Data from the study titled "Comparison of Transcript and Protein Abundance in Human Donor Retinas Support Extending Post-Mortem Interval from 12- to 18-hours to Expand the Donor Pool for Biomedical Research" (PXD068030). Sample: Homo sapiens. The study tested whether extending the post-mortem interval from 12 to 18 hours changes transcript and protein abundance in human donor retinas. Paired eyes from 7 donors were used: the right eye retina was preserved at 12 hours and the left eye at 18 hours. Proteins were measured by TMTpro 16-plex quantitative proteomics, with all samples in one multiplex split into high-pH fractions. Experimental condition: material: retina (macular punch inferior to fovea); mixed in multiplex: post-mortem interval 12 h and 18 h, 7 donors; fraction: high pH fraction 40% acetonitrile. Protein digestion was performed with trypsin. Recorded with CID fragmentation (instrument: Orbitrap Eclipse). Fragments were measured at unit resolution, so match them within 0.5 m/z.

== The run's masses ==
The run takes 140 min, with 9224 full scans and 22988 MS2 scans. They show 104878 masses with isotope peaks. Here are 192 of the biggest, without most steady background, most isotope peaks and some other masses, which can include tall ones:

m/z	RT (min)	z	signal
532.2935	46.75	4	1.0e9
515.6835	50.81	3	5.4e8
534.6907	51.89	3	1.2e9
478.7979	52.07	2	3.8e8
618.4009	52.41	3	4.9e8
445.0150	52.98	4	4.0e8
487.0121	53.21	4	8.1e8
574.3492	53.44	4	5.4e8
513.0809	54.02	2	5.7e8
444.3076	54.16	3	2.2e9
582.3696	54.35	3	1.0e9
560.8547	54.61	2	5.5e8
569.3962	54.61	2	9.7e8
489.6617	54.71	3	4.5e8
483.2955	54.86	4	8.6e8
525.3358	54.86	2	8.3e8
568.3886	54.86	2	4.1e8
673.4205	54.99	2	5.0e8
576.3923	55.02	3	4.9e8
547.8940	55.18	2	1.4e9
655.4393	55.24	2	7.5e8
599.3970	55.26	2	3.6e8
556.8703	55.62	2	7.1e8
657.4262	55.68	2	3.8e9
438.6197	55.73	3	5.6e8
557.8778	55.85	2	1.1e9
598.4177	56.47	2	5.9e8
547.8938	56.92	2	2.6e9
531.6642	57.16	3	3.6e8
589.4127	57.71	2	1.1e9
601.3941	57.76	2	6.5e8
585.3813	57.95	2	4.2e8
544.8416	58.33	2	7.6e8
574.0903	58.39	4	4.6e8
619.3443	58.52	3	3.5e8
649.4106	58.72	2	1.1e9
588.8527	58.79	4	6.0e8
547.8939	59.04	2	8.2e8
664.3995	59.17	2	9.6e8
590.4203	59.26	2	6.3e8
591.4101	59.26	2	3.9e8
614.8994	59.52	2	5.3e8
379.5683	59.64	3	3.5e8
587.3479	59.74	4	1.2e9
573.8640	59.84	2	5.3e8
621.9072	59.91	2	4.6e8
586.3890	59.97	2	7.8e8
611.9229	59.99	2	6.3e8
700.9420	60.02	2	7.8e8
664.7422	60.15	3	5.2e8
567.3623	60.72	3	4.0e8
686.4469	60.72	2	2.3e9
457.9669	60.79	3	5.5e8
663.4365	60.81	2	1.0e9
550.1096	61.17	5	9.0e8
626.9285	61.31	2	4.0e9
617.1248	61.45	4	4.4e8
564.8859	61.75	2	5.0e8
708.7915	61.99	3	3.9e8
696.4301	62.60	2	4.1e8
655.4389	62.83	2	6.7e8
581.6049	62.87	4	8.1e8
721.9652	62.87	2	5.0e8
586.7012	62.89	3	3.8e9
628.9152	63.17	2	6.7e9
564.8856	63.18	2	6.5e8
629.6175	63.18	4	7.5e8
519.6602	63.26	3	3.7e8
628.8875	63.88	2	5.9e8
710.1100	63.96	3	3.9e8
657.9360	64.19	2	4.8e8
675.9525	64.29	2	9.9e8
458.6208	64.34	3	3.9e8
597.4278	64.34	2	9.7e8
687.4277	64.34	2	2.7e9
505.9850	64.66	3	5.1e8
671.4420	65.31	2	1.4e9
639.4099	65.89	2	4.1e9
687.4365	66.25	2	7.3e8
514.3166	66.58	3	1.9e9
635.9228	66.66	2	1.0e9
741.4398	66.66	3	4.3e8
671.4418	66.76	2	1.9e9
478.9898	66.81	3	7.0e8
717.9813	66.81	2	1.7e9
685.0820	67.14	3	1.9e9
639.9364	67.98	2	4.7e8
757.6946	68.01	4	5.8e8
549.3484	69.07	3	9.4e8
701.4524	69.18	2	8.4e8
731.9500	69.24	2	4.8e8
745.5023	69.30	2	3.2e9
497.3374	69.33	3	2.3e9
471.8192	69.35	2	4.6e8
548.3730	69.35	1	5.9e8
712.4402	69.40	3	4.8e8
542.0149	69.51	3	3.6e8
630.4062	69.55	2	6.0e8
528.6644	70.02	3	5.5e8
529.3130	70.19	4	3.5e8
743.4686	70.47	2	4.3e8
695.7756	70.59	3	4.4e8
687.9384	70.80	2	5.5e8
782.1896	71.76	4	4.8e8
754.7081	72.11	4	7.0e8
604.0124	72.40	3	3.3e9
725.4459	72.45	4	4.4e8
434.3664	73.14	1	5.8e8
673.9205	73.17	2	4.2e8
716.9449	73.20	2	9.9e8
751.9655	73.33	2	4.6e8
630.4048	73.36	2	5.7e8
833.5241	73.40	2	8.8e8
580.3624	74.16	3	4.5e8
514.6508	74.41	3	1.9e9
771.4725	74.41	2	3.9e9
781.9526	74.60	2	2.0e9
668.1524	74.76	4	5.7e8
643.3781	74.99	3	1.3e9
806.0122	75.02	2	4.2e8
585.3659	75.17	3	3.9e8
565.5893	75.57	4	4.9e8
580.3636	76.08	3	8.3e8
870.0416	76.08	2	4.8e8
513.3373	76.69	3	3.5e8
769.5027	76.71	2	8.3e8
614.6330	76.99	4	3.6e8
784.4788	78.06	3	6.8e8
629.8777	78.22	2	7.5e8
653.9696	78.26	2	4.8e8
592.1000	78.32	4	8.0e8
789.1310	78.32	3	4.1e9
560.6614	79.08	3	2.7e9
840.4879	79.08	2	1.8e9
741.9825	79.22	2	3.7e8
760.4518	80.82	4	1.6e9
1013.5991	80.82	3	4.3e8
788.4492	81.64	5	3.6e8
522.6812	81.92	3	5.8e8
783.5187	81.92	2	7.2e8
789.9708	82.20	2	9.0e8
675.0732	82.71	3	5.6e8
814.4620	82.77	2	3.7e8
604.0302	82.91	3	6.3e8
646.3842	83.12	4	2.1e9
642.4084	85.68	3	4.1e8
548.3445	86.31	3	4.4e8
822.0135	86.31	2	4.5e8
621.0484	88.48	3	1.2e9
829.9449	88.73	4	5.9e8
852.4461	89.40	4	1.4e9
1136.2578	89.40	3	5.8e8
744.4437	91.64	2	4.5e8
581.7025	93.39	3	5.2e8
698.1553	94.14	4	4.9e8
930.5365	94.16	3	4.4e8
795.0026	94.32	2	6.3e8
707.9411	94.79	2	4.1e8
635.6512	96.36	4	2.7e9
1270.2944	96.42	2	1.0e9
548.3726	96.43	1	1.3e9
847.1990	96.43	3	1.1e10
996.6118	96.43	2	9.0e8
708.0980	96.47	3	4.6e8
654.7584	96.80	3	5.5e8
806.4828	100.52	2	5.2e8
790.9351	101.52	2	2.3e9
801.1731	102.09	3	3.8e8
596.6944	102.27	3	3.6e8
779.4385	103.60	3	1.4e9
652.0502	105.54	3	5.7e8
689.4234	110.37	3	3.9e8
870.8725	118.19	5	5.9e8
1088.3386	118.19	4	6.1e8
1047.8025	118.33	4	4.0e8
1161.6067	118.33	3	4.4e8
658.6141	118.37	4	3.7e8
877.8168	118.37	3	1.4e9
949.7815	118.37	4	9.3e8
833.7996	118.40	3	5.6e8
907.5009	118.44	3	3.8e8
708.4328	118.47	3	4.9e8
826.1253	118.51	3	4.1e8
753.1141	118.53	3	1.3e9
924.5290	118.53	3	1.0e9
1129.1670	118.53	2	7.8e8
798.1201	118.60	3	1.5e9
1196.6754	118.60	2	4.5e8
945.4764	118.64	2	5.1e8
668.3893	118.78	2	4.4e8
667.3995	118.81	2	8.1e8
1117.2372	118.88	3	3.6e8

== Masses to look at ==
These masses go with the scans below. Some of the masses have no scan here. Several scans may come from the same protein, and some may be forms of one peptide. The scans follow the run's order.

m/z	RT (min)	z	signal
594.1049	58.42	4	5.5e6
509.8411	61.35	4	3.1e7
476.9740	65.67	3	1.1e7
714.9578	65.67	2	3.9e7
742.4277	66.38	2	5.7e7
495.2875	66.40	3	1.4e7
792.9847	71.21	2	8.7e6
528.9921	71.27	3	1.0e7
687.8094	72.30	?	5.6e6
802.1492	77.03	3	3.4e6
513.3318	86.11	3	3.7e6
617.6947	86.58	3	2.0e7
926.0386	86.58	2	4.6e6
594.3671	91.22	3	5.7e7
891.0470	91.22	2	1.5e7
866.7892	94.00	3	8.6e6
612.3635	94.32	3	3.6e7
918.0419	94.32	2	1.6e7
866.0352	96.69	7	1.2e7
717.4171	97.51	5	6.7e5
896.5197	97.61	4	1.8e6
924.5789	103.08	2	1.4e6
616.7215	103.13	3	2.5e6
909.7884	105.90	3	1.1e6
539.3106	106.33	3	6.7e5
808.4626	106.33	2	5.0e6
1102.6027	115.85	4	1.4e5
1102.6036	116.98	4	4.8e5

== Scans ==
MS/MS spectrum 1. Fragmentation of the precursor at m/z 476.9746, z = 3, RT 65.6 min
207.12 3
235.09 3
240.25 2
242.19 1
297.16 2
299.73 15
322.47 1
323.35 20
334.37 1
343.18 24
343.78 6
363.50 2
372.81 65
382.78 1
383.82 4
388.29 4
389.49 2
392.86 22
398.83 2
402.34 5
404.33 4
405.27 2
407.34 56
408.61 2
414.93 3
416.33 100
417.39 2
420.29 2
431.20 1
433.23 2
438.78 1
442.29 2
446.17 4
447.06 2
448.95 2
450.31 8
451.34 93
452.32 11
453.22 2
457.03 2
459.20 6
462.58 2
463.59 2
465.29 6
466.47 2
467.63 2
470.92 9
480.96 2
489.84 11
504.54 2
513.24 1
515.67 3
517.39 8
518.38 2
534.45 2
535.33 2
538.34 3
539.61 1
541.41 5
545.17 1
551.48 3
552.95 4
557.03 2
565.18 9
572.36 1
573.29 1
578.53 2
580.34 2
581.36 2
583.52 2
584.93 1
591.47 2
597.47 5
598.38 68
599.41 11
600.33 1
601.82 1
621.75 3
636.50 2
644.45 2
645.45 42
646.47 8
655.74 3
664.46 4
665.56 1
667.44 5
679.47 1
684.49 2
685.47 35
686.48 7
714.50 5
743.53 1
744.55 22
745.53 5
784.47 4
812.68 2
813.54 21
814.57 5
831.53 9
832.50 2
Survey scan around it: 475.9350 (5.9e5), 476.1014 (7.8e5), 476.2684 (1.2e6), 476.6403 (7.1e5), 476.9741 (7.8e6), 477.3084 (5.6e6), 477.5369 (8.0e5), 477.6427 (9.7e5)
Peaks accounted for: 451.34 = y1, 598.38 = y2, 299.73 = y2²⁺, 685.47 = y3, 343.18 = y3²⁺, 784.47 = y4, 392.86 = y4²⁺, 404.33 = b1, 517.39 = b2, 645.45 = b3, 323.35 = b3²⁺, 744.55 = b4, 372.81 = b4²⁺, 831.53 = b5, 416.33 = b5²⁺, 489.84 = b6²⁺, 581.36 = y2-NH3, 667.44 = y3-H2O, 813.54 = b5-H2O, 407.34 = b5-H2O²⁺, 470.92 = prec-H2O³⁺, 405.27 = b1 isotope, 452.32 = y1 isotope, 518.38 = b2 isotope, 599.41 = y2 isotope, 646.47 = b3 isotope, 686.48 = y3 isotope, 745.53 = b4 isotope, 832.50 = b5 isotope
Putative IDs:
- [TMTpro]-VLQVSFK[TMTpro]: 99%
From: ELAV-like protein 4 (ELAVL4, P26378) (or a close relative)

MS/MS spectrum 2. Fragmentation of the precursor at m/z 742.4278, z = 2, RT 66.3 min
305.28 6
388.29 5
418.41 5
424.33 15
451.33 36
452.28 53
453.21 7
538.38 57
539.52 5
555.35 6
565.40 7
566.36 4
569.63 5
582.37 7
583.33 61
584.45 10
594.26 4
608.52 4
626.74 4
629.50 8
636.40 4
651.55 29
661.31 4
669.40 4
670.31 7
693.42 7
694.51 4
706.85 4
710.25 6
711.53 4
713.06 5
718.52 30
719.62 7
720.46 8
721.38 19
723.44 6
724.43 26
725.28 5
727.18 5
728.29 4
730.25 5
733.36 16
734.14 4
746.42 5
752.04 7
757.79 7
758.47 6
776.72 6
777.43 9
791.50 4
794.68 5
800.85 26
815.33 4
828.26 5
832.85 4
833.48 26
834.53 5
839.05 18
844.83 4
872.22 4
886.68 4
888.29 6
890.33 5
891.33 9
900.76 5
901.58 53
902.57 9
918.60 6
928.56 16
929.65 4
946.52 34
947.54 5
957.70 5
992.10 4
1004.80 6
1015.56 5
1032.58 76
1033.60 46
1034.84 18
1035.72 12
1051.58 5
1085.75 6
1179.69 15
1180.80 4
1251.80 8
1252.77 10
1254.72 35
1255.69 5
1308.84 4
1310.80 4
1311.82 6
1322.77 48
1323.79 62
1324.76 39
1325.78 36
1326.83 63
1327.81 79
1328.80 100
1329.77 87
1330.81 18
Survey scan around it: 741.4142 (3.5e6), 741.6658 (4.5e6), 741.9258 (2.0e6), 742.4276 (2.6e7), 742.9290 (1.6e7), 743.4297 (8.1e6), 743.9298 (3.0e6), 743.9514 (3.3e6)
Peaks accounted for: 451.33 = y1, 538.38 = y2, 651.55 = y3, 901.58 = y5, 1032.58 = y6, 452.28 = b1, 583.33 = b2, 746.42 = b3, 833.48 = b4, 946.52 = b5, 720.46 = y4-H2O, 721.38 = y4-NH3, 565.40 = b2-H2O, 815.33 = b4-H2O, 928.56 = b5-H2O, 424.33 = a1, 555.35 = a2, 718.52 = a3, 733.36 = prec-H2O²⁺, 453.21 = b1 isotope, 539.52 = y2 isotope, 584.45 = b2 isotope, 834.53 = b4 isotope, 902.57 = y5 isotope, 929.65 = b5-H2O isotope, 947.54 = b5 isotope
Putative IDs:
- [TMTpro]-FMYSLSK[TMTpro]: 98%
From: Rod cGMP-specific 3',5'-cyclic phosphodiesterase subunit alpha (PDE6A, P16499)

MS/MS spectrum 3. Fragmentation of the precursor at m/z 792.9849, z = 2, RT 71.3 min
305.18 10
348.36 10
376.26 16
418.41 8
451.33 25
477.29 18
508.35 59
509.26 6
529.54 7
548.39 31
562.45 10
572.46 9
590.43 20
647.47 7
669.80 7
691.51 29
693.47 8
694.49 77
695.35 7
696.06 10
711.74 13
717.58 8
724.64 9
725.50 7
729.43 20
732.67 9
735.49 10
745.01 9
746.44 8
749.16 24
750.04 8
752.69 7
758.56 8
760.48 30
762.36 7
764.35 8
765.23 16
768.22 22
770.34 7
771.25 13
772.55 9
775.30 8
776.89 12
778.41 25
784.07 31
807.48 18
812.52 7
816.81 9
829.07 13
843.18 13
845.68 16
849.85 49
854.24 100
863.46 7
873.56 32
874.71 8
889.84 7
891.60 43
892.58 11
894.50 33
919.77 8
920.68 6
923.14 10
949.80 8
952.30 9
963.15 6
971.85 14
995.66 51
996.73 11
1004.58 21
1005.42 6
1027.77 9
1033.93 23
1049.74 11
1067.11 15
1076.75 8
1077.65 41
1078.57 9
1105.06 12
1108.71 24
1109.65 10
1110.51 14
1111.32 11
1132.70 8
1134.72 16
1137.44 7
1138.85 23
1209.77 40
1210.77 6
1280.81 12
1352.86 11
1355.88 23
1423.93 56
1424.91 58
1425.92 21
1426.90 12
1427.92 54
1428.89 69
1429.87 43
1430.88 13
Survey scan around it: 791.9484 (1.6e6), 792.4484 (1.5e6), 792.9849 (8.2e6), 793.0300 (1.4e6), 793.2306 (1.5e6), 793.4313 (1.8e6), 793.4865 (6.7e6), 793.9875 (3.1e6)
Peaks accounted for: 451.33 = y1, 508.35 = y2, 694.49 = y3, 807.48 = y4, 894.50 = y5, 995.66 = y6, 1108.71 = y7, 1209.77 = y8, 376.26 = b1, 477.29 = b2, 590.43 = b3, 691.51 = b4, 778.41 = b5, 891.60 = b6, 1077.65 = b7, 1134.72 = b8, 572.46 = b3-H2O, 760.48 = b5-H2O, 873.56 = b6-H2O, 348.36 = a1, 562.45 = a3, 784.07 = prec-H2O²⁺, 509.26 = y2 isotope, 695.35 = y3 isotope, 874.71 = b6-H2O isotope, 892.58 = b6 isotope, 996.73 = y6 isotope, 1078.57 = b7 isotope, 1109.65 = y7 isotope, 1210.77 = y8 isotope
Putative IDs:
- [TMTpro]-ATITSLWGK[TMTpro]: 99%
From: Hemoglobin subunit gamma-2 (HBG2, P69892) (or a close relative)

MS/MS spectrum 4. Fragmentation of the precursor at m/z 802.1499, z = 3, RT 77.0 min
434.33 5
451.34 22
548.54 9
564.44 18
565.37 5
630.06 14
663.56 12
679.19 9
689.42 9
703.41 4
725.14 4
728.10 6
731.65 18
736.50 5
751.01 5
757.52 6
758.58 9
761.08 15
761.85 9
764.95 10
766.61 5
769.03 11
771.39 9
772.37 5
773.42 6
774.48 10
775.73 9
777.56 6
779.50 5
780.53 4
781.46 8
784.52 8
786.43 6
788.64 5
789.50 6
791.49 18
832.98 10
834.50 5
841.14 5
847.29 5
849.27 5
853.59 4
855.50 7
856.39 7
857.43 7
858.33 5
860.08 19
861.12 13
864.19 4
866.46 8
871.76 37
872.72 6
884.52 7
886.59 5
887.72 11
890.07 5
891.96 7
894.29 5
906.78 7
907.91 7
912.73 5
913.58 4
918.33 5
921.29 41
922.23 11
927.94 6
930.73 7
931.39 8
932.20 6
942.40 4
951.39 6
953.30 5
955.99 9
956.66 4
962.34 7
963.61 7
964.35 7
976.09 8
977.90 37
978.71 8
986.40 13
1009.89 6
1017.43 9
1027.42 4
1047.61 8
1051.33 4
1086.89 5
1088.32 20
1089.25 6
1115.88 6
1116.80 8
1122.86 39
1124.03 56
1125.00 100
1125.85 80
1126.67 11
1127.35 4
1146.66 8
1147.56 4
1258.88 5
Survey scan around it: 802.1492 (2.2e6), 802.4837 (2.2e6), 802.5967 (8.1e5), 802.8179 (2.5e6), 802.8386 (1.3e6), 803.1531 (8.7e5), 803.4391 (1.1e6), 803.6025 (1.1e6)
Peaks accounted for: 451.34 = y1, 564.44 = y2, 663.56 = y3, 548.54 = y4²⁺, 1258.88 = y5, 630.06 = y5²⁺, 761.08 = y7²⁺, 986.40 = y11²⁺, 771.39 = b4, 884.52 = b5, 1047.61 = b6, 1146.66 = b7, 871.76 = b9²⁺, 921.29 = b10²⁺, 977.90 = b11²⁺, 866.46 = b5-H2O, 565.37 = y2 isotope, 772.37 = b4 isotope, 1147.56 = b7 isotope
Putative IDs:
- [TMTpro]-ESYSIYVYK[TMTpro]VLK[TMTpro]: 99%
From: Histone H2B type 1-J (H2BC11, P06899) (or a close relative)

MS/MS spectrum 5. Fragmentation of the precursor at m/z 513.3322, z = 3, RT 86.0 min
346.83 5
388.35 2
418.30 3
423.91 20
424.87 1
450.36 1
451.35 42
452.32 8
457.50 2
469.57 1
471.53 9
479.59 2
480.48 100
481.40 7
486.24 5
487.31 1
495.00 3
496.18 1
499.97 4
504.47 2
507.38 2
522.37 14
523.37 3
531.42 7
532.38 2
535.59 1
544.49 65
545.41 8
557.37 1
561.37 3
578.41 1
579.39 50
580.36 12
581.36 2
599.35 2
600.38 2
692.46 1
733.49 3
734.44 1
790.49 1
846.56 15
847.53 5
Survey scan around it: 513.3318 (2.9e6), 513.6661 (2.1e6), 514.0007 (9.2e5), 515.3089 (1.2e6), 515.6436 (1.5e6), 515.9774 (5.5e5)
Peaks accounted for: 451.35 = y1, 522.37 = y2, 579.39 = y3, 692.46 = y4, 346.83 = y4²⁺, 418.30 = b1, 531.42 = b2, 733.49 = b4, 846.56 = b5, 423.91 = b5²⁺, 480.48 = b6²⁺, 544.49 = b8²⁺, 471.53 = b6-H2O²⁺, 499.97 = b7-H2O²⁺, 452.32 = y1 isotope, 523.37 = y2 isotope, 532.38 = b2 isotope, 580.36 = y3 isotope, 734.44 = b4 isotope, 847.53 = b5 isotope
Putative IDs:
- [TMTpro]-LISDLLGAK[TMTpro]: 99%
From: Rod cGMP-specific 3',5'-cyclic phosphodiesterase subunit alpha (PDE6A, P16499)

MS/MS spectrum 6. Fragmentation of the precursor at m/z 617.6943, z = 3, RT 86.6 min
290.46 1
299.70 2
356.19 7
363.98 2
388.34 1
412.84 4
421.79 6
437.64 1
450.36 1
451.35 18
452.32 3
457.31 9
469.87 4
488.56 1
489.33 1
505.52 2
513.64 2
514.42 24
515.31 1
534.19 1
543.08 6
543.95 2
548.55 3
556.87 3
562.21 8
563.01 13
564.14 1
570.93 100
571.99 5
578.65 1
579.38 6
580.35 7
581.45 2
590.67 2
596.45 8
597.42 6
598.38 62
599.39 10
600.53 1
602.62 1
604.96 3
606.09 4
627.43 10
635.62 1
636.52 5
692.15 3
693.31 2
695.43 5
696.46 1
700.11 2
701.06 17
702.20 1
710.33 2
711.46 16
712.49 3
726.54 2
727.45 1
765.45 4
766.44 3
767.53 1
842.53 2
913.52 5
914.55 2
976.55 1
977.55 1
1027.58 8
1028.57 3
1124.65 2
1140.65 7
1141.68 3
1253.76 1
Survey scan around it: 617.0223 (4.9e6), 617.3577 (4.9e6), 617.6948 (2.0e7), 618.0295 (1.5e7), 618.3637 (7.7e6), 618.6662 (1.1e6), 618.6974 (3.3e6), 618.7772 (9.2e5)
Peaks accounted for: 451.35 = y1, 598.38 = y2, 299.70 = y2²⁺, 711.46 = y3, 356.19 = y3²⁺, 469.87 = y5²⁺, 695.43 = b3, 842.53 = b4, 913.52 = b5, 457.31 = b5²⁺, 1027.58 = b6, 514.42 = b6²⁺, 1140.65 = b7, 570.93 = b7²⁺, 1253.76 = b8, 627.43 = b8²⁺, 701.06 = b9²⁺, 580.35 = y2-H2O, 562.21 = b7-H2O²⁺ or b7-NH3²⁺, 452.32 = y1 isotope, 599.39 = y2 isotope, 696.46 = b3 isotope, 712.49 = y3 isotope, 914.55 = b5 isotope, 1028.57 = b6 isotope, 1141.68 = b7 isotope
Putative IDs:
- [TMTpro]-YLNFANLIM[Oxidation]K[TMTpro]: 99%
From: Rod cGMP-specific 3',5'-cyclic phosphodiesterase subunit alpha (PDE6A, P16499)

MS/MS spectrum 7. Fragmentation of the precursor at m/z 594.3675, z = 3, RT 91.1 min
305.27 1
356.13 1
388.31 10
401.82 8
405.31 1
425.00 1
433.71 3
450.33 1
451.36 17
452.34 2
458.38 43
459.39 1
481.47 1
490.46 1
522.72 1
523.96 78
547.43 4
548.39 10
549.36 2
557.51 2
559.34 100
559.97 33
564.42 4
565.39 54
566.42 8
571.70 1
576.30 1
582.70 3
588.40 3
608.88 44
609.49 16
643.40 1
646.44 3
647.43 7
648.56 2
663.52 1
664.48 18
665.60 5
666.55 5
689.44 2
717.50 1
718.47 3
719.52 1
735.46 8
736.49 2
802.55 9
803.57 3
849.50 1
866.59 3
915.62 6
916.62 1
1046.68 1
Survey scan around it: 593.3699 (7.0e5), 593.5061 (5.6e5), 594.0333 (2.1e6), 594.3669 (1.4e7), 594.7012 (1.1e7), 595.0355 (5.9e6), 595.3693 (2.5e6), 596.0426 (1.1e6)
Peaks accounted for: 451.36 = y1, 565.39 = y2, 664.48 = y3, 735.46 = y4, 866.59 = y5, 433.71 = y5²⁺, 802.55 = b5, 401.82 = b5²⁺, 915.62 = b6, 458.38 = b6²⁺, 1046.68 = b7, 523.96 = b7²⁺, 559.34 = b8²⁺, 608.88 = b9²⁺, 548.39 = y2-NH3, 646.44 = y3-H2O, 647.43 = y3-NH3, 718.47 = y4-NH3, 588.40 = prec-H2O³⁺, 452.34 = y1 isotope, 549.36 = y2-NH3 isotope, 566.42 = y2 isotope, 648.56 = y3-NH3 isotope, 665.60 = y3 isotope, 719.52 = y4-NH3 isotope, 736.49 = y4 isotope, 803.57 = b5 isotope, 916.62 = b6 isotope
Putative IDs:
- [TMTpro]-DVVAIIMAVNK[TMTpro]: 99%
From: Rod cGMP-specific 3',5'-cyclic phosphodiesterase subunit alpha (PDE6A, P16499)

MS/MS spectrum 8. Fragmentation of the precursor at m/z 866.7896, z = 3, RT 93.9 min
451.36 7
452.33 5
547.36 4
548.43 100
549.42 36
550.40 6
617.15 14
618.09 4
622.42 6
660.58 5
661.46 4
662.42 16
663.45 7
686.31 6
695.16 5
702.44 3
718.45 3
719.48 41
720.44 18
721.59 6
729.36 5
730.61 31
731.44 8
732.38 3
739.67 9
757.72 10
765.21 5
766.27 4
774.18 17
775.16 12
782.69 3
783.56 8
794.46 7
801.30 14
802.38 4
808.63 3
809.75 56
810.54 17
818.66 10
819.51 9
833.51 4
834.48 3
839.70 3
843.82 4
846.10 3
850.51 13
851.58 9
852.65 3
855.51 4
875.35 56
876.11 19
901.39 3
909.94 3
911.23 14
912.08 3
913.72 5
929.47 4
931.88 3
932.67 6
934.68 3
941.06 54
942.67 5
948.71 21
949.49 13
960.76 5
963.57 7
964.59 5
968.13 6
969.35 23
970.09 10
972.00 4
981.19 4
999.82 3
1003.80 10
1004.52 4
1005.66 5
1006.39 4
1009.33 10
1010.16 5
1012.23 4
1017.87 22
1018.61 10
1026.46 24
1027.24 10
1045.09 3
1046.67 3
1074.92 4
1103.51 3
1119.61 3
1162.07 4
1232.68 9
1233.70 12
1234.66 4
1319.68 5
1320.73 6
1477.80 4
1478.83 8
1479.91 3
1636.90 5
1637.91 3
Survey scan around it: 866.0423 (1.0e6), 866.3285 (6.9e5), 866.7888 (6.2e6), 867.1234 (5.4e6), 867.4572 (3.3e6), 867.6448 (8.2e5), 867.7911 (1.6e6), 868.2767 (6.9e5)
Peaks accounted for: 451.36 = y1, 548.43 = y2, 662.42 = y3, 719.48 = y4, 850.51 = y5, 963.57 = y6, 801.30 = b4, 1005.66 = b6, 1119.61 = b7, 1232.68 = b8, 1319.68 = b9, 1477.80 = b11, 739.67 = b11²⁺, 818.66 = b13²⁺, 875.35 = b14²⁺, 969.35 = b16²⁺, 1026.46 = b17²⁺, 702.44 = y4-NH3, 833.51 = y5-NH3, 730.61 = b11-H2O²⁺, 774.18 = b12-H2O²⁺, 809.75 = b13-H2O²⁺, 549.42 = y2 isotope, 663.45 = y3 isotope, 720.44 = y4 isotope, 802.38 = b4 isotope, 851.58 = y5 isotope, 964.59 = y6 isotope
Putative IDs:
- [TMTpro]-FFDSFGNLSSASAIMGNPK[TMTpro]: 99%
From: Hemoglobin subunit gamma-2 (HBG2, P69892) (or a close relative)

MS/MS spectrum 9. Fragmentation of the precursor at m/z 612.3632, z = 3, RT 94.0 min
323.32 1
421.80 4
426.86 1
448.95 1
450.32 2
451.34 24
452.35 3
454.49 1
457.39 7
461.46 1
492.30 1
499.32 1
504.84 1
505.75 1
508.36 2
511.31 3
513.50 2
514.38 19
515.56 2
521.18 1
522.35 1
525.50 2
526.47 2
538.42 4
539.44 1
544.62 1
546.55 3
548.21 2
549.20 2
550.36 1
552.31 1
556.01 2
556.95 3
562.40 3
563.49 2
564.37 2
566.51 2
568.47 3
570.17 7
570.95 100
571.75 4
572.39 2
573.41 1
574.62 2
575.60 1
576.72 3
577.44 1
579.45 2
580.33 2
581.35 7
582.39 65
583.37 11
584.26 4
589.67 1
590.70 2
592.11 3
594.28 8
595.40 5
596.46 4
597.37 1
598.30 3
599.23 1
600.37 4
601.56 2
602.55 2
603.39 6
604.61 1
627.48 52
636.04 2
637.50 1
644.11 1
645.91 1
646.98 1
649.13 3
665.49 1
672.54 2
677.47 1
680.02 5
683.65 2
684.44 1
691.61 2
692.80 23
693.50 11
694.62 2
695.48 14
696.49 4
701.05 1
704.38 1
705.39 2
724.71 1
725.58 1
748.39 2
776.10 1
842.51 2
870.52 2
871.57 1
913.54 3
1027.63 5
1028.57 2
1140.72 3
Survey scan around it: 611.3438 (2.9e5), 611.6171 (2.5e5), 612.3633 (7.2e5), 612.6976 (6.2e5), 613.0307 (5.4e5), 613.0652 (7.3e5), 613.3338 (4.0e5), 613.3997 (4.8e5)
Compared with scan 6, this peptide measures about 15.99 Da lighter. Recurring here: that scan's b4, b5, b5²⁺, b6, b6²⁺, b8²⁺ and y1. Shifted by that mass, divided by the ion's charge: scan 6's b9²⁺ to 692.80, y2 to 582.39.
Peaks accounted for: 451.34 = y1, 582.39 = y2, 581.35 = b2, 842.51 = b4, 913.54 = b5, 457.39 = b5²⁺, 1027.63 = b6, 514.38 = b6²⁺, 627.48 = b8²⁺, 692.80 = b9²⁺, 570.95 = y7²⁺ or b7²⁺, 695.48 = y3 or b3, 452.35 = y1 isotope, 583.37 = y2 isotope, 1028.57 = b6 isotope
Putative IDs:
- [TMTpro]-YLNFANLIMK[TMTpro]: 99%
From: Rod cGMP-specific 3',5'-cyclic phosphodiesterase subunit alpha (PDE6A, P16499)

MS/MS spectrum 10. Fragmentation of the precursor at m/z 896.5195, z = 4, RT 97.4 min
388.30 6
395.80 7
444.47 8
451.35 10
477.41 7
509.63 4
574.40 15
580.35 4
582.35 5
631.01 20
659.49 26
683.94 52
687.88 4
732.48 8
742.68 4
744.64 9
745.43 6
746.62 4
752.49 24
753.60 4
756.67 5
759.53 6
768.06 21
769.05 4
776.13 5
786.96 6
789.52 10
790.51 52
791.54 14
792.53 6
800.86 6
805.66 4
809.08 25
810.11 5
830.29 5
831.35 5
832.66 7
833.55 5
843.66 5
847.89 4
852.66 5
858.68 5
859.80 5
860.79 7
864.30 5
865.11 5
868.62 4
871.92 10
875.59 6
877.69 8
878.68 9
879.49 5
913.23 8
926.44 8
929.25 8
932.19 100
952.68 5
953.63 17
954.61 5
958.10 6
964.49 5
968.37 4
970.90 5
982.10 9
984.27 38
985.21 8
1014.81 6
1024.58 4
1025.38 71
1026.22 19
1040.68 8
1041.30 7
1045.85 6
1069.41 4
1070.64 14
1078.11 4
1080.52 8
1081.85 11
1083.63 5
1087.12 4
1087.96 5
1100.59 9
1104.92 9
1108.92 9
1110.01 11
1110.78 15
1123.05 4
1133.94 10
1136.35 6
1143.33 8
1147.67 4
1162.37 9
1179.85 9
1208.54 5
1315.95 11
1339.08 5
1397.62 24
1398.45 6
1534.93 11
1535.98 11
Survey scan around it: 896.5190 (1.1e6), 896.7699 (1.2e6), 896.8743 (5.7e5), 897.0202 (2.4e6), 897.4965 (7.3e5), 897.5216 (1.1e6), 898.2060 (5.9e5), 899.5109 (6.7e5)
Peaks accounted for: 451.35 = y1, 580.35 = y2, 790.51 = y4, 395.80 = y4²⁺, 953.63 = y5, 1081.85 = y6, 1534.93 = y11, 768.06 = y11²⁺, 984.27 = y12²⁺, 1040.68 = y13²⁺, 1133.94 = y14²⁺, 1162.37 = y15²⁺, 759.53 = b5, 1147.67 = b9, 574.40 = b9²⁺, 631.01 = b10²⁺, 659.49 = b11²⁺, 752.49 = b12²⁺, 809.08 = b13²⁺, 1025.38 = b14²⁺, 1179.85 = b17²⁺, 1315.95 = b20²⁺, 1397.62 = b21²⁺, 791.54 = y4 isotope, 954.61 = y5 isotope, 1535.98 = y11 isotope
Putative IDs:
- [TMTpro]-AAALQAGMEIGWLK[TMTpro]PVIGSQYPLEK[TMTpro]: 99%
From: Quinone oxidoreductase (CRYZ, Q08257)

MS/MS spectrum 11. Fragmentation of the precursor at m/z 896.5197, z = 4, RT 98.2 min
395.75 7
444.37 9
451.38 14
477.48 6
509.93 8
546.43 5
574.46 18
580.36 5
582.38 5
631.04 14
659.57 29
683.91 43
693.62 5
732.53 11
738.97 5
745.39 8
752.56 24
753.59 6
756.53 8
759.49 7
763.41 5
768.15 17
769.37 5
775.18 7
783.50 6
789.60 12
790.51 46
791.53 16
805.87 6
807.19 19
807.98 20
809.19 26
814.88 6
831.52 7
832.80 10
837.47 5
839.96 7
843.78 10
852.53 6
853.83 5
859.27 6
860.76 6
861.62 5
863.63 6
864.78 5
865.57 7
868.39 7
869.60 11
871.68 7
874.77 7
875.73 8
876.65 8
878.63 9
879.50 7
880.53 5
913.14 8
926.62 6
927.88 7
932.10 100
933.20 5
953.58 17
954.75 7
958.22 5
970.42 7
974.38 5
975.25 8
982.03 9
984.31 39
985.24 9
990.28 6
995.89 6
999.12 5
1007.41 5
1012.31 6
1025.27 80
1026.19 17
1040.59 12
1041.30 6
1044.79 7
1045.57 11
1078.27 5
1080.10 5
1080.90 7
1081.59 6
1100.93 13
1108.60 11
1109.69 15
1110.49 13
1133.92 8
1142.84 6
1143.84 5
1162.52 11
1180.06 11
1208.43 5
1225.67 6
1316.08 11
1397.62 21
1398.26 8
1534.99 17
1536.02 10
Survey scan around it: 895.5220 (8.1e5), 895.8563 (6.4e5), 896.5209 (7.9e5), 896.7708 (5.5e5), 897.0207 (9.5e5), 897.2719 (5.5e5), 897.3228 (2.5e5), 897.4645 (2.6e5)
Same precursor as scan 10. Shared peaks include that scan's y4²⁺, y5, y6, y11, y11²⁺, y12²⁺, y14²⁺ and y15²⁺.
Peaks accounted for: 451.38 = y1, 580.36 = y2, 790.51 = y4, 395.75 = y4²⁺, 953.58 = y5, 1081.59 = y6, 1225.67 = y8, 1534.99 = y11, 768.15 = y11²⁺, 984.31 = y12²⁺, 1133.92 = y14²⁺, 756.53 = y14³⁺, 1162.52 = y15²⁺, 759.49 = b5, 444.37 = b7²⁺, 574.46 = b9²⁺, 631.04 = b10²⁺, 659.57 = b11²⁺, 752.56 = b12²⁺, 809.19 = b13²⁺, 1025.27 = b14²⁺, 1180.06 = b17²⁺, 1316.08 = b20²⁺, 1397.62 = b21²⁺, 975.25 = y12-H2O²⁺, 869.60 = b7-H2O, 1040.59 = y13²⁺ or y23-H2O³⁺, 791.53 = y4 isotope, 954.75 = y5 isotope, 1536.02 = y11 isotope
Putative IDs:
- [TMTpro]-AAALQAGMEIGWLK[TMTpro]PVIGSQYPLEK[TMTpro]: 99%
From: Quinone oxidoreductase (CRYZ, Q08257)

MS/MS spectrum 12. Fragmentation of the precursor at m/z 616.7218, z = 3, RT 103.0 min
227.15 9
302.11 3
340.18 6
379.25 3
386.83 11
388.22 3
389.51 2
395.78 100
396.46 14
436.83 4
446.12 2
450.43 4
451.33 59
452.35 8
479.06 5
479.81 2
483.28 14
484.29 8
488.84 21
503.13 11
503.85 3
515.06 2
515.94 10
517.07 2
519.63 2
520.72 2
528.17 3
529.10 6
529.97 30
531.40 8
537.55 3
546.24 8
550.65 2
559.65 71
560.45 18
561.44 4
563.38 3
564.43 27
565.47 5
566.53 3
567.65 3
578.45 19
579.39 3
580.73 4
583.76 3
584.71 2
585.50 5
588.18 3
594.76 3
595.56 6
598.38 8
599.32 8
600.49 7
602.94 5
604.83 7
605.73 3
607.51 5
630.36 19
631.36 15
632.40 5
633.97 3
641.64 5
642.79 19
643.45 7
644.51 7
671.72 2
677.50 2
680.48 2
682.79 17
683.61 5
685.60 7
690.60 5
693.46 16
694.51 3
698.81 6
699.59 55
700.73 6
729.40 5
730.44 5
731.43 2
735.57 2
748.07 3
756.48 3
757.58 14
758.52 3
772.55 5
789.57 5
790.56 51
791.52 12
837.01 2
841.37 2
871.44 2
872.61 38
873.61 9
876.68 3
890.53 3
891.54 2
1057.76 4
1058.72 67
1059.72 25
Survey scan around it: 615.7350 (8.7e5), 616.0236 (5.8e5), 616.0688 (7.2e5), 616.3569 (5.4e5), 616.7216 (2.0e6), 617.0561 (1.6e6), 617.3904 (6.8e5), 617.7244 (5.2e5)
Peaks accounted for: 451.33 = y1, 564.43 = y2, 693.46 = y3, 790.56 = y4, 395.78 = y4²⁺, 488.84 = y5²⁺, 546.24 = y6²⁺, 531.40 = b2, 757.58 = b4, 872.61 = b5, 1058.72 = b6, 529.97 = b6²⁺, 578.45 = b7²⁺, 642.79 = b8²⁺, 699.59 = b9²⁺, 772.55 = y4-H2O, 452.35 = y1 isotope, 565.47 = y2 isotope, 694.51 = y3 isotope, 758.52 = b4 isotope, 791.52 = y4 isotope, 873.61 = b5 isotope, 1059.72 = b6 isotope
Putative IDs:
- [TMTpro]-LLLIDWPELK[TMTpro]: 99%
From: Structural maintenance of chromosomes flexible hinge domain-containing protein 1 (SMCHD1, A6NHR9)

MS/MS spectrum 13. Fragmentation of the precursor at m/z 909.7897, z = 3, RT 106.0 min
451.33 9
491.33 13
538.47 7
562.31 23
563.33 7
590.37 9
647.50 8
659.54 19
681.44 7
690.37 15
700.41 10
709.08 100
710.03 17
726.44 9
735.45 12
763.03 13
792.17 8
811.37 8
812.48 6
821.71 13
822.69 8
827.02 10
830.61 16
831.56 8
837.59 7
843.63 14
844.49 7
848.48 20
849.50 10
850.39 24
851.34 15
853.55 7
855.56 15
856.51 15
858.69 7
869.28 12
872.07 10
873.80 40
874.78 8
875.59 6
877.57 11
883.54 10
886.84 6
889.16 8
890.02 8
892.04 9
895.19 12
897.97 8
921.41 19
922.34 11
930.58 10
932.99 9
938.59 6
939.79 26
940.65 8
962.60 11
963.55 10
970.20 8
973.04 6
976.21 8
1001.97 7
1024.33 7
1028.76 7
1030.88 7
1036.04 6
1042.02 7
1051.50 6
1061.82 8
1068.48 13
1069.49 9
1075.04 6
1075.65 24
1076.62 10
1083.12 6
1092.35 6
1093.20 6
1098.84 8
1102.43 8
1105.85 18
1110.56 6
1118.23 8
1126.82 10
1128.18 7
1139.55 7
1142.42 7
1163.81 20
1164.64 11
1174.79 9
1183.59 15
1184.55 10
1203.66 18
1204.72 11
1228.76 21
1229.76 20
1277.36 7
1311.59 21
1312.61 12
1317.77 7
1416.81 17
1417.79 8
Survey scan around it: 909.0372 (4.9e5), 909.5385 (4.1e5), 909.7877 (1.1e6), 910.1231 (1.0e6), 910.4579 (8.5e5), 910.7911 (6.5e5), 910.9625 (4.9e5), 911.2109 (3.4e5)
Peaks accounted for: 562.31 = y4, 690.37 = y5, 850.39 = y6, 921.41 = y7, 1068.48 = y8, 1183.59 = y9, 1311.59 = y10, 763.03 = y12²⁺, 827.02 = y13²⁺, 883.54 = y14²⁺, 491.33 = b1, 735.45 = b3, 848.48 = b4, 962.60 = b5, 1075.65 = b6, 1203.66 = b7, 1317.77 = b8, 1416.81 = b9, 709.08 = b9²⁺, 939.79 = b13²⁺, 1163.81 = b16²⁺, 1277.36 = b18²⁺, 1051.50 = y8-NH3, 895.19 = b12-H2O²⁺, 830.61 = b11²⁺ or b4-H2O, 563.33 = y4 isotope, 849.50 = b4 isotope, 851.34 = y6 isotope, 922.34 = y7 isotope, 1069.49 = y8 isotope, 1076.62 = b6 isotope, 1184.55 = y9 isotope, 1204.72 = b7 isotope, 1312.61 = y10 isotope, 1417.79 = b9 isotope
Putative IDs:
- [TMTpro]-WLMINIQNVQDFAC[Carbamidomethyl]QC[Carbamidomethyl]LNR: 99%
From: UBX domain-containing protein 7 (UBXN7, O94888)

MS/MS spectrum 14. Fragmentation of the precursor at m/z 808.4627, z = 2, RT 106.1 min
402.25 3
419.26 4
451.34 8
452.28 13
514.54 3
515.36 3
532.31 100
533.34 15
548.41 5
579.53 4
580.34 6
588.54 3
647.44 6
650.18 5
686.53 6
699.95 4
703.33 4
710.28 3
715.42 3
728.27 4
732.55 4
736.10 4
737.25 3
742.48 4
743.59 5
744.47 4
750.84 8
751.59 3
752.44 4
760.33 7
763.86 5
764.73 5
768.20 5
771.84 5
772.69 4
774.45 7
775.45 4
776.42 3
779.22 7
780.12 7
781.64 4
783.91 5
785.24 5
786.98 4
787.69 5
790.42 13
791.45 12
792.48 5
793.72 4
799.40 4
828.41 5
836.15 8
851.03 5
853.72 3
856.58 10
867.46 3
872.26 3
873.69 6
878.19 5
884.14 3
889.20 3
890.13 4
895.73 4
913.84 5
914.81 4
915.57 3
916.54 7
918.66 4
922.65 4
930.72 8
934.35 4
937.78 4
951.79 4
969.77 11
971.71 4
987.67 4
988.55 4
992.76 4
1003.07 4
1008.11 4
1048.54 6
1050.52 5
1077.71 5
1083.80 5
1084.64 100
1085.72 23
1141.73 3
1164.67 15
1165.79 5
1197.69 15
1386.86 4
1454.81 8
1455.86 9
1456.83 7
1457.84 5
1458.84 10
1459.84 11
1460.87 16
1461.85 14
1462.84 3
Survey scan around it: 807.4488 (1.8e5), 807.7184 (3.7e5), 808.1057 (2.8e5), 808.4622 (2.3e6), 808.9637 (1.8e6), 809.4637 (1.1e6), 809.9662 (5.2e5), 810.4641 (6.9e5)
Peaks accounted for: 419.26 = y3, 532.31 = y4, 647.44 = y5, 930.72 = y8, 1077.71 = y9, 1164.67 = y10, 452.28 = b1, 686.53 = b3, 856.58 = b5, 969.77 = b6, 1084.64 = b7, 1197.69 = b8, 402.25 = y3-NH3, 742.48 = y6-H2O, 715.42 = a4, 533.34 = y4 isotope, 1085.72 = b7 isotope, 1165.79 = y10 isotope
Putative IDs:
- [TMTpro]-FSFGLLDLPFR: 99%
From: Structural maintenance of chromosomes flexible hinge domain-containing protein 1 (SMCHD1, A6NHR9)

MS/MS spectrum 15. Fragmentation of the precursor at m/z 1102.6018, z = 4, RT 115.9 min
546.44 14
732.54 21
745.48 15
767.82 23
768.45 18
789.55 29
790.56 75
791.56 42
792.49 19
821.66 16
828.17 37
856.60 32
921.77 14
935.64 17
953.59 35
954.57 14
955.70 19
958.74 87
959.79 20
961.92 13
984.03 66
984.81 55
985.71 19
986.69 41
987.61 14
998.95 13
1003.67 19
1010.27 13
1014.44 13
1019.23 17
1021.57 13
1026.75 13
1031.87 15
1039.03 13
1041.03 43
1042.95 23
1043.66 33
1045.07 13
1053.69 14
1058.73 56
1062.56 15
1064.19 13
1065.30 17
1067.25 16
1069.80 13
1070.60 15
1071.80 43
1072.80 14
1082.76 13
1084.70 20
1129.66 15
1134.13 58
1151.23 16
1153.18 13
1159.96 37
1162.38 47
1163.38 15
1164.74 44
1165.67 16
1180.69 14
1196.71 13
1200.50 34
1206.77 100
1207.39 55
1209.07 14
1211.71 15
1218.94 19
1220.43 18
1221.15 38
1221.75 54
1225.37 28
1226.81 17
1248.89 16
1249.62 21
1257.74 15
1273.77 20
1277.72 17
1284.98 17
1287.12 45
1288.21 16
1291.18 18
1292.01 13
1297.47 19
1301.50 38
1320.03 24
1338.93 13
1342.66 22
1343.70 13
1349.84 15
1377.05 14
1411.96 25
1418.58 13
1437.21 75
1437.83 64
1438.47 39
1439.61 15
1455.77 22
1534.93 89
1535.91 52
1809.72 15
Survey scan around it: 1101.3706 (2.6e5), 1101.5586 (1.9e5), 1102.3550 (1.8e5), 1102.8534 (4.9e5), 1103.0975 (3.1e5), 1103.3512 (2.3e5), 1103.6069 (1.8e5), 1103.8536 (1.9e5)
Relative to scan 11, this peptide measures about 824.33 Da heavier. The peaks in common include that scan's y4, y5, y11 and y15²⁺. Moved by the same mass, divided by the ion's charge: that scan's b9²⁺ to 986.69 (b15²⁺ here), b11²⁺ to 1071.80 (b17²⁺ here), b12²⁺ to 1164.74 (b18²⁺ here), b13²⁺ to 1221.15 (b19²⁺ here), b14²⁺ to 1437.21 (b20²⁺ here).
Peaks accounted for: 790.56 = y4, 953.59 = y5, 1338.93 = y9, 1437.83 = y10, 1534.93 = y11, 1162.38 = y15²⁺, 1218.94 = y16²⁺, 1129.66 = b6, 1200.50 = b7, 1342.66 = b9, 1455.77 = b10, 986.69 = b15²⁺, 1071.80 = b17²⁺, 1164.74 = b18²⁺, 1221.15 = b19²⁺, 1437.21 = b20²⁺, 1809.72 = b27²⁺, 935.64 = y5-H2O, 791.56 = y4 isotope, 954.57 = y5 isotope, 1343.70 = b9 isotope, 1535.91 = y11 isotope
Putative IDs:
- [TMTpro]-EEFQQYAAALQAGMEIGWLK[TMTpro]PVIGSQYPLEK[TMTpro]: 99%
From: Quinone oxidoreductase (CRYZ, Q08257)

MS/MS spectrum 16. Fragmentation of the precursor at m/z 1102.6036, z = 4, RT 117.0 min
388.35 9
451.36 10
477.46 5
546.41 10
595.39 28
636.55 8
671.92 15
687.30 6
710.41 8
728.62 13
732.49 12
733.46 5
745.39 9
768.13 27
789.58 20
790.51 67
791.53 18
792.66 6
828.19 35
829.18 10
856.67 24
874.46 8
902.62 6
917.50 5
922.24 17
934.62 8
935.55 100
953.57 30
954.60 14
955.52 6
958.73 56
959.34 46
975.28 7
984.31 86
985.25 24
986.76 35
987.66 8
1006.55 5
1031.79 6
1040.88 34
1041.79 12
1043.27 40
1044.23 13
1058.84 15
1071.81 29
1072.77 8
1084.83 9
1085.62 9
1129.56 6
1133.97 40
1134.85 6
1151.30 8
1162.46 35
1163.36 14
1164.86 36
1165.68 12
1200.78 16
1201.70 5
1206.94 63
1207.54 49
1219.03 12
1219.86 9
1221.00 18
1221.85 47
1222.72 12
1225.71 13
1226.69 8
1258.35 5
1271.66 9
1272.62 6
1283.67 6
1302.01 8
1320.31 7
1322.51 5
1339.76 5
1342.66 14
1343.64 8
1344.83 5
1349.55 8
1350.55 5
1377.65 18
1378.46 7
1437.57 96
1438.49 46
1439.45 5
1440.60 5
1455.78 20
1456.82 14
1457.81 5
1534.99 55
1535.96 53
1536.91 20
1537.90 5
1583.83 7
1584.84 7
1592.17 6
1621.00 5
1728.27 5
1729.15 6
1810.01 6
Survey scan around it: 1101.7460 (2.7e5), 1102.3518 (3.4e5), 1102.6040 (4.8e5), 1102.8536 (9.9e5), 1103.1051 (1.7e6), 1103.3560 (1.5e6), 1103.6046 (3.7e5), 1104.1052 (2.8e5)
Same precursor as scan 15. The peaks in common include scan 15's b17²⁺, b18²⁺, b19²⁺, y4, y5, y11, y15²⁺ and y16²⁺.
Peaks accounted for: 451.36 = y1, 790.51 = y4, 953.57 = y5, 477.46 = y5²⁺, 1225.71 = y8, 1534.99 = y11, 768.13 = y11²⁺, 984.31 = y12²⁺, 1040.88 = y13²⁺, 1133.97 = y14²⁺, 1162.46 = y15²⁺, 1219.03 = y16²⁺, 1377.65 = y19²⁺, 710.41 = b3, 1129.56 = b6, 1200.78 = b7, 1271.66 = b8, 636.55 = b8²⁺, 1342.66 = b9, 671.92 = b9²⁺, 1455.78 = b10, 728.62 = b10²⁺, 1583.83 = b11, 828.19 = b12²⁺, 856.67 = b13²⁺, 986.76 = b15²⁺, 1043.27 = b16²⁺, 1071.81 = b17²⁺, 1164.86 = b18²⁺, 1221.00 = b19²⁺, 1592.17 = b23²⁺, 1728.27 = b26²⁺, 1339.76 = y18-H2O²⁺, 1437.57 = b20²⁺ or y10, 791.53 = y4 isotope, 954.60 = y5 isotope, 1201.70 = b7 isotope, 1226.69 = y8 isotope, 1272.62 = b8 isotope, 1343.64 = b9 isotope, 1456.82 = b10 isotope, 1535.96 = y11 isotope, 1584.84 = b11 isotope
Putative IDs:
- [TMTpro]-EEFQQYAAALQAGMEIGWLK[TMTpro]PVIGSQYPLEK[TMTpro]: 99%
From: Quinone oxidoreductase (CRYZ, Q08257)

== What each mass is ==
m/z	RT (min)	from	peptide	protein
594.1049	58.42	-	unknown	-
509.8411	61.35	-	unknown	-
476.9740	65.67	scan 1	[TMTpro]-VLQVSFK[TMTpro]	ELAVL4 (or a close relative)
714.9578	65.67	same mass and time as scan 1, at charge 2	[TMTpro]-VLQVSFK[TMTpro]	ELAVL4 (or a close relative)
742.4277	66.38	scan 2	[TMTpro]-FMYSLSK[TMTpro]	PDE6A
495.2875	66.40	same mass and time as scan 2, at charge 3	[TMTpro]-FMYSLSK[TMTpro]	PDE6A
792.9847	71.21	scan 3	[TMTpro]-ATITSLWGK[TMTpro]	HBG2 (or a close relative)
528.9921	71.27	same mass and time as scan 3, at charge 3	[TMTpro]-ATITSLWGK[TMTpro]	HBG2 (or a close relative)
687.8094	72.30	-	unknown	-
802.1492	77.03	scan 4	[TMTpro]-ESYSIYVYK[TMTpro]VLK[TMTpro]	H2BC11 (or a close relative)
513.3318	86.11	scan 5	[TMTpro]-LISDLLGAK[TMTpro]	PDE6A
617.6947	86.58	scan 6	[TMTpro]-YLNFANLIM[Oxidation]K[TMTpro]	PDE6A
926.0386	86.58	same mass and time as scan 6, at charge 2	[TMTpro]-YLNFANLIM[Oxidation]K[TMTpro]	PDE6A
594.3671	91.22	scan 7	[TMTpro]-DVVAIIMAVNK[TMTpro]	PDE6A
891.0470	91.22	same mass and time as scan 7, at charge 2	[TMTpro]-DVVAIIMAVNK[TMTpro]	PDE6A
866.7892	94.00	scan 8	[TMTpro]-FFDSFGNLSSASAIMGNPK[TMTpro]	HBG2 (or a close relative)
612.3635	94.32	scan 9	[TMTpro]-YLNFANLIMK[TMTpro]	PDE6A
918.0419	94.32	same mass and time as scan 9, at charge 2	[TMTpro]-YLNFANLIMK[TMTpro]	PDE6A
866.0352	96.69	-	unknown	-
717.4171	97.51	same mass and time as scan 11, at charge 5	[TMTpro]-AAALQAGMEIGWLK[TMTpro]PVIGSQYPLEK[TMTpro]	CRYZ
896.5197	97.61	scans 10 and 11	[TMTpro]-AAALQAGMEIGWLK[TMTpro]PVIGSQYPLEK[TMTpro]	CRYZ
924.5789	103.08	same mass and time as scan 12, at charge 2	[TMTpro]-LLLIDWPELK[TMTpro]	SMCHD1
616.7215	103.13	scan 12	[TMTpro]-LLLIDWPELK[TMTpro]	SMCHD1
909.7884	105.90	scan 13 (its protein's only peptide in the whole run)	[TMTpro]-WLMINIQNVQDFAC[Carbamidomethyl]QC[Carbamidomethyl]LNR	UBXN7 (rests on one peptide)
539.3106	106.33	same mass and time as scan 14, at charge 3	[TMTpro]-FSFGLLDLPFR	SMCHD1
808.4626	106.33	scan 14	[TMTpro]-FSFGLLDLPFR	SMCHD1
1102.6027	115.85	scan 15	[TMTpro]-EEFQQYAAALQAGMEIGWLK[TMTpro]PVIGSQYPLEK[TMTpro]	CRYZ
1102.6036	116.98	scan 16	[TMTpro]-EEFQQYAAALQAGMEIGWLK[TMTpro]PVIGSQYPLEK[TMTpro]	CRYZ

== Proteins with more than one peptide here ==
- Scans 2, 5, 6, 7 and 9: 4 peptides of Rod cGMP-specific 3',5'-cyclic phosphodiesterase subunit alpha (PDE6A, P16499). These scans cover residues 32-40, 187-197, 214-223 and 545-551 of its 860 residues.
- Scans 3 and 8: 2 peptides of Hemoglobin subunit gamma-2 (HBG2, P69892). These scans cover residues 10-18 and 42-60 of its 147 residues. Each could also come from a close relative.
- Scans 10, 11, 15 and 16: 2 peptides of Quinone oxidoreductase (CRYZ, Q08257). These scans cover residues 277-307 of its 329 residues.
- Scans 12 and 14: 2 peptides of Structural maintenance of chromosomes flexible hinge domain-containing protein 1 (SMCHD1, A6NHR9). These scans cover residues 826-836 and 1257-1266 of its 2005 residues.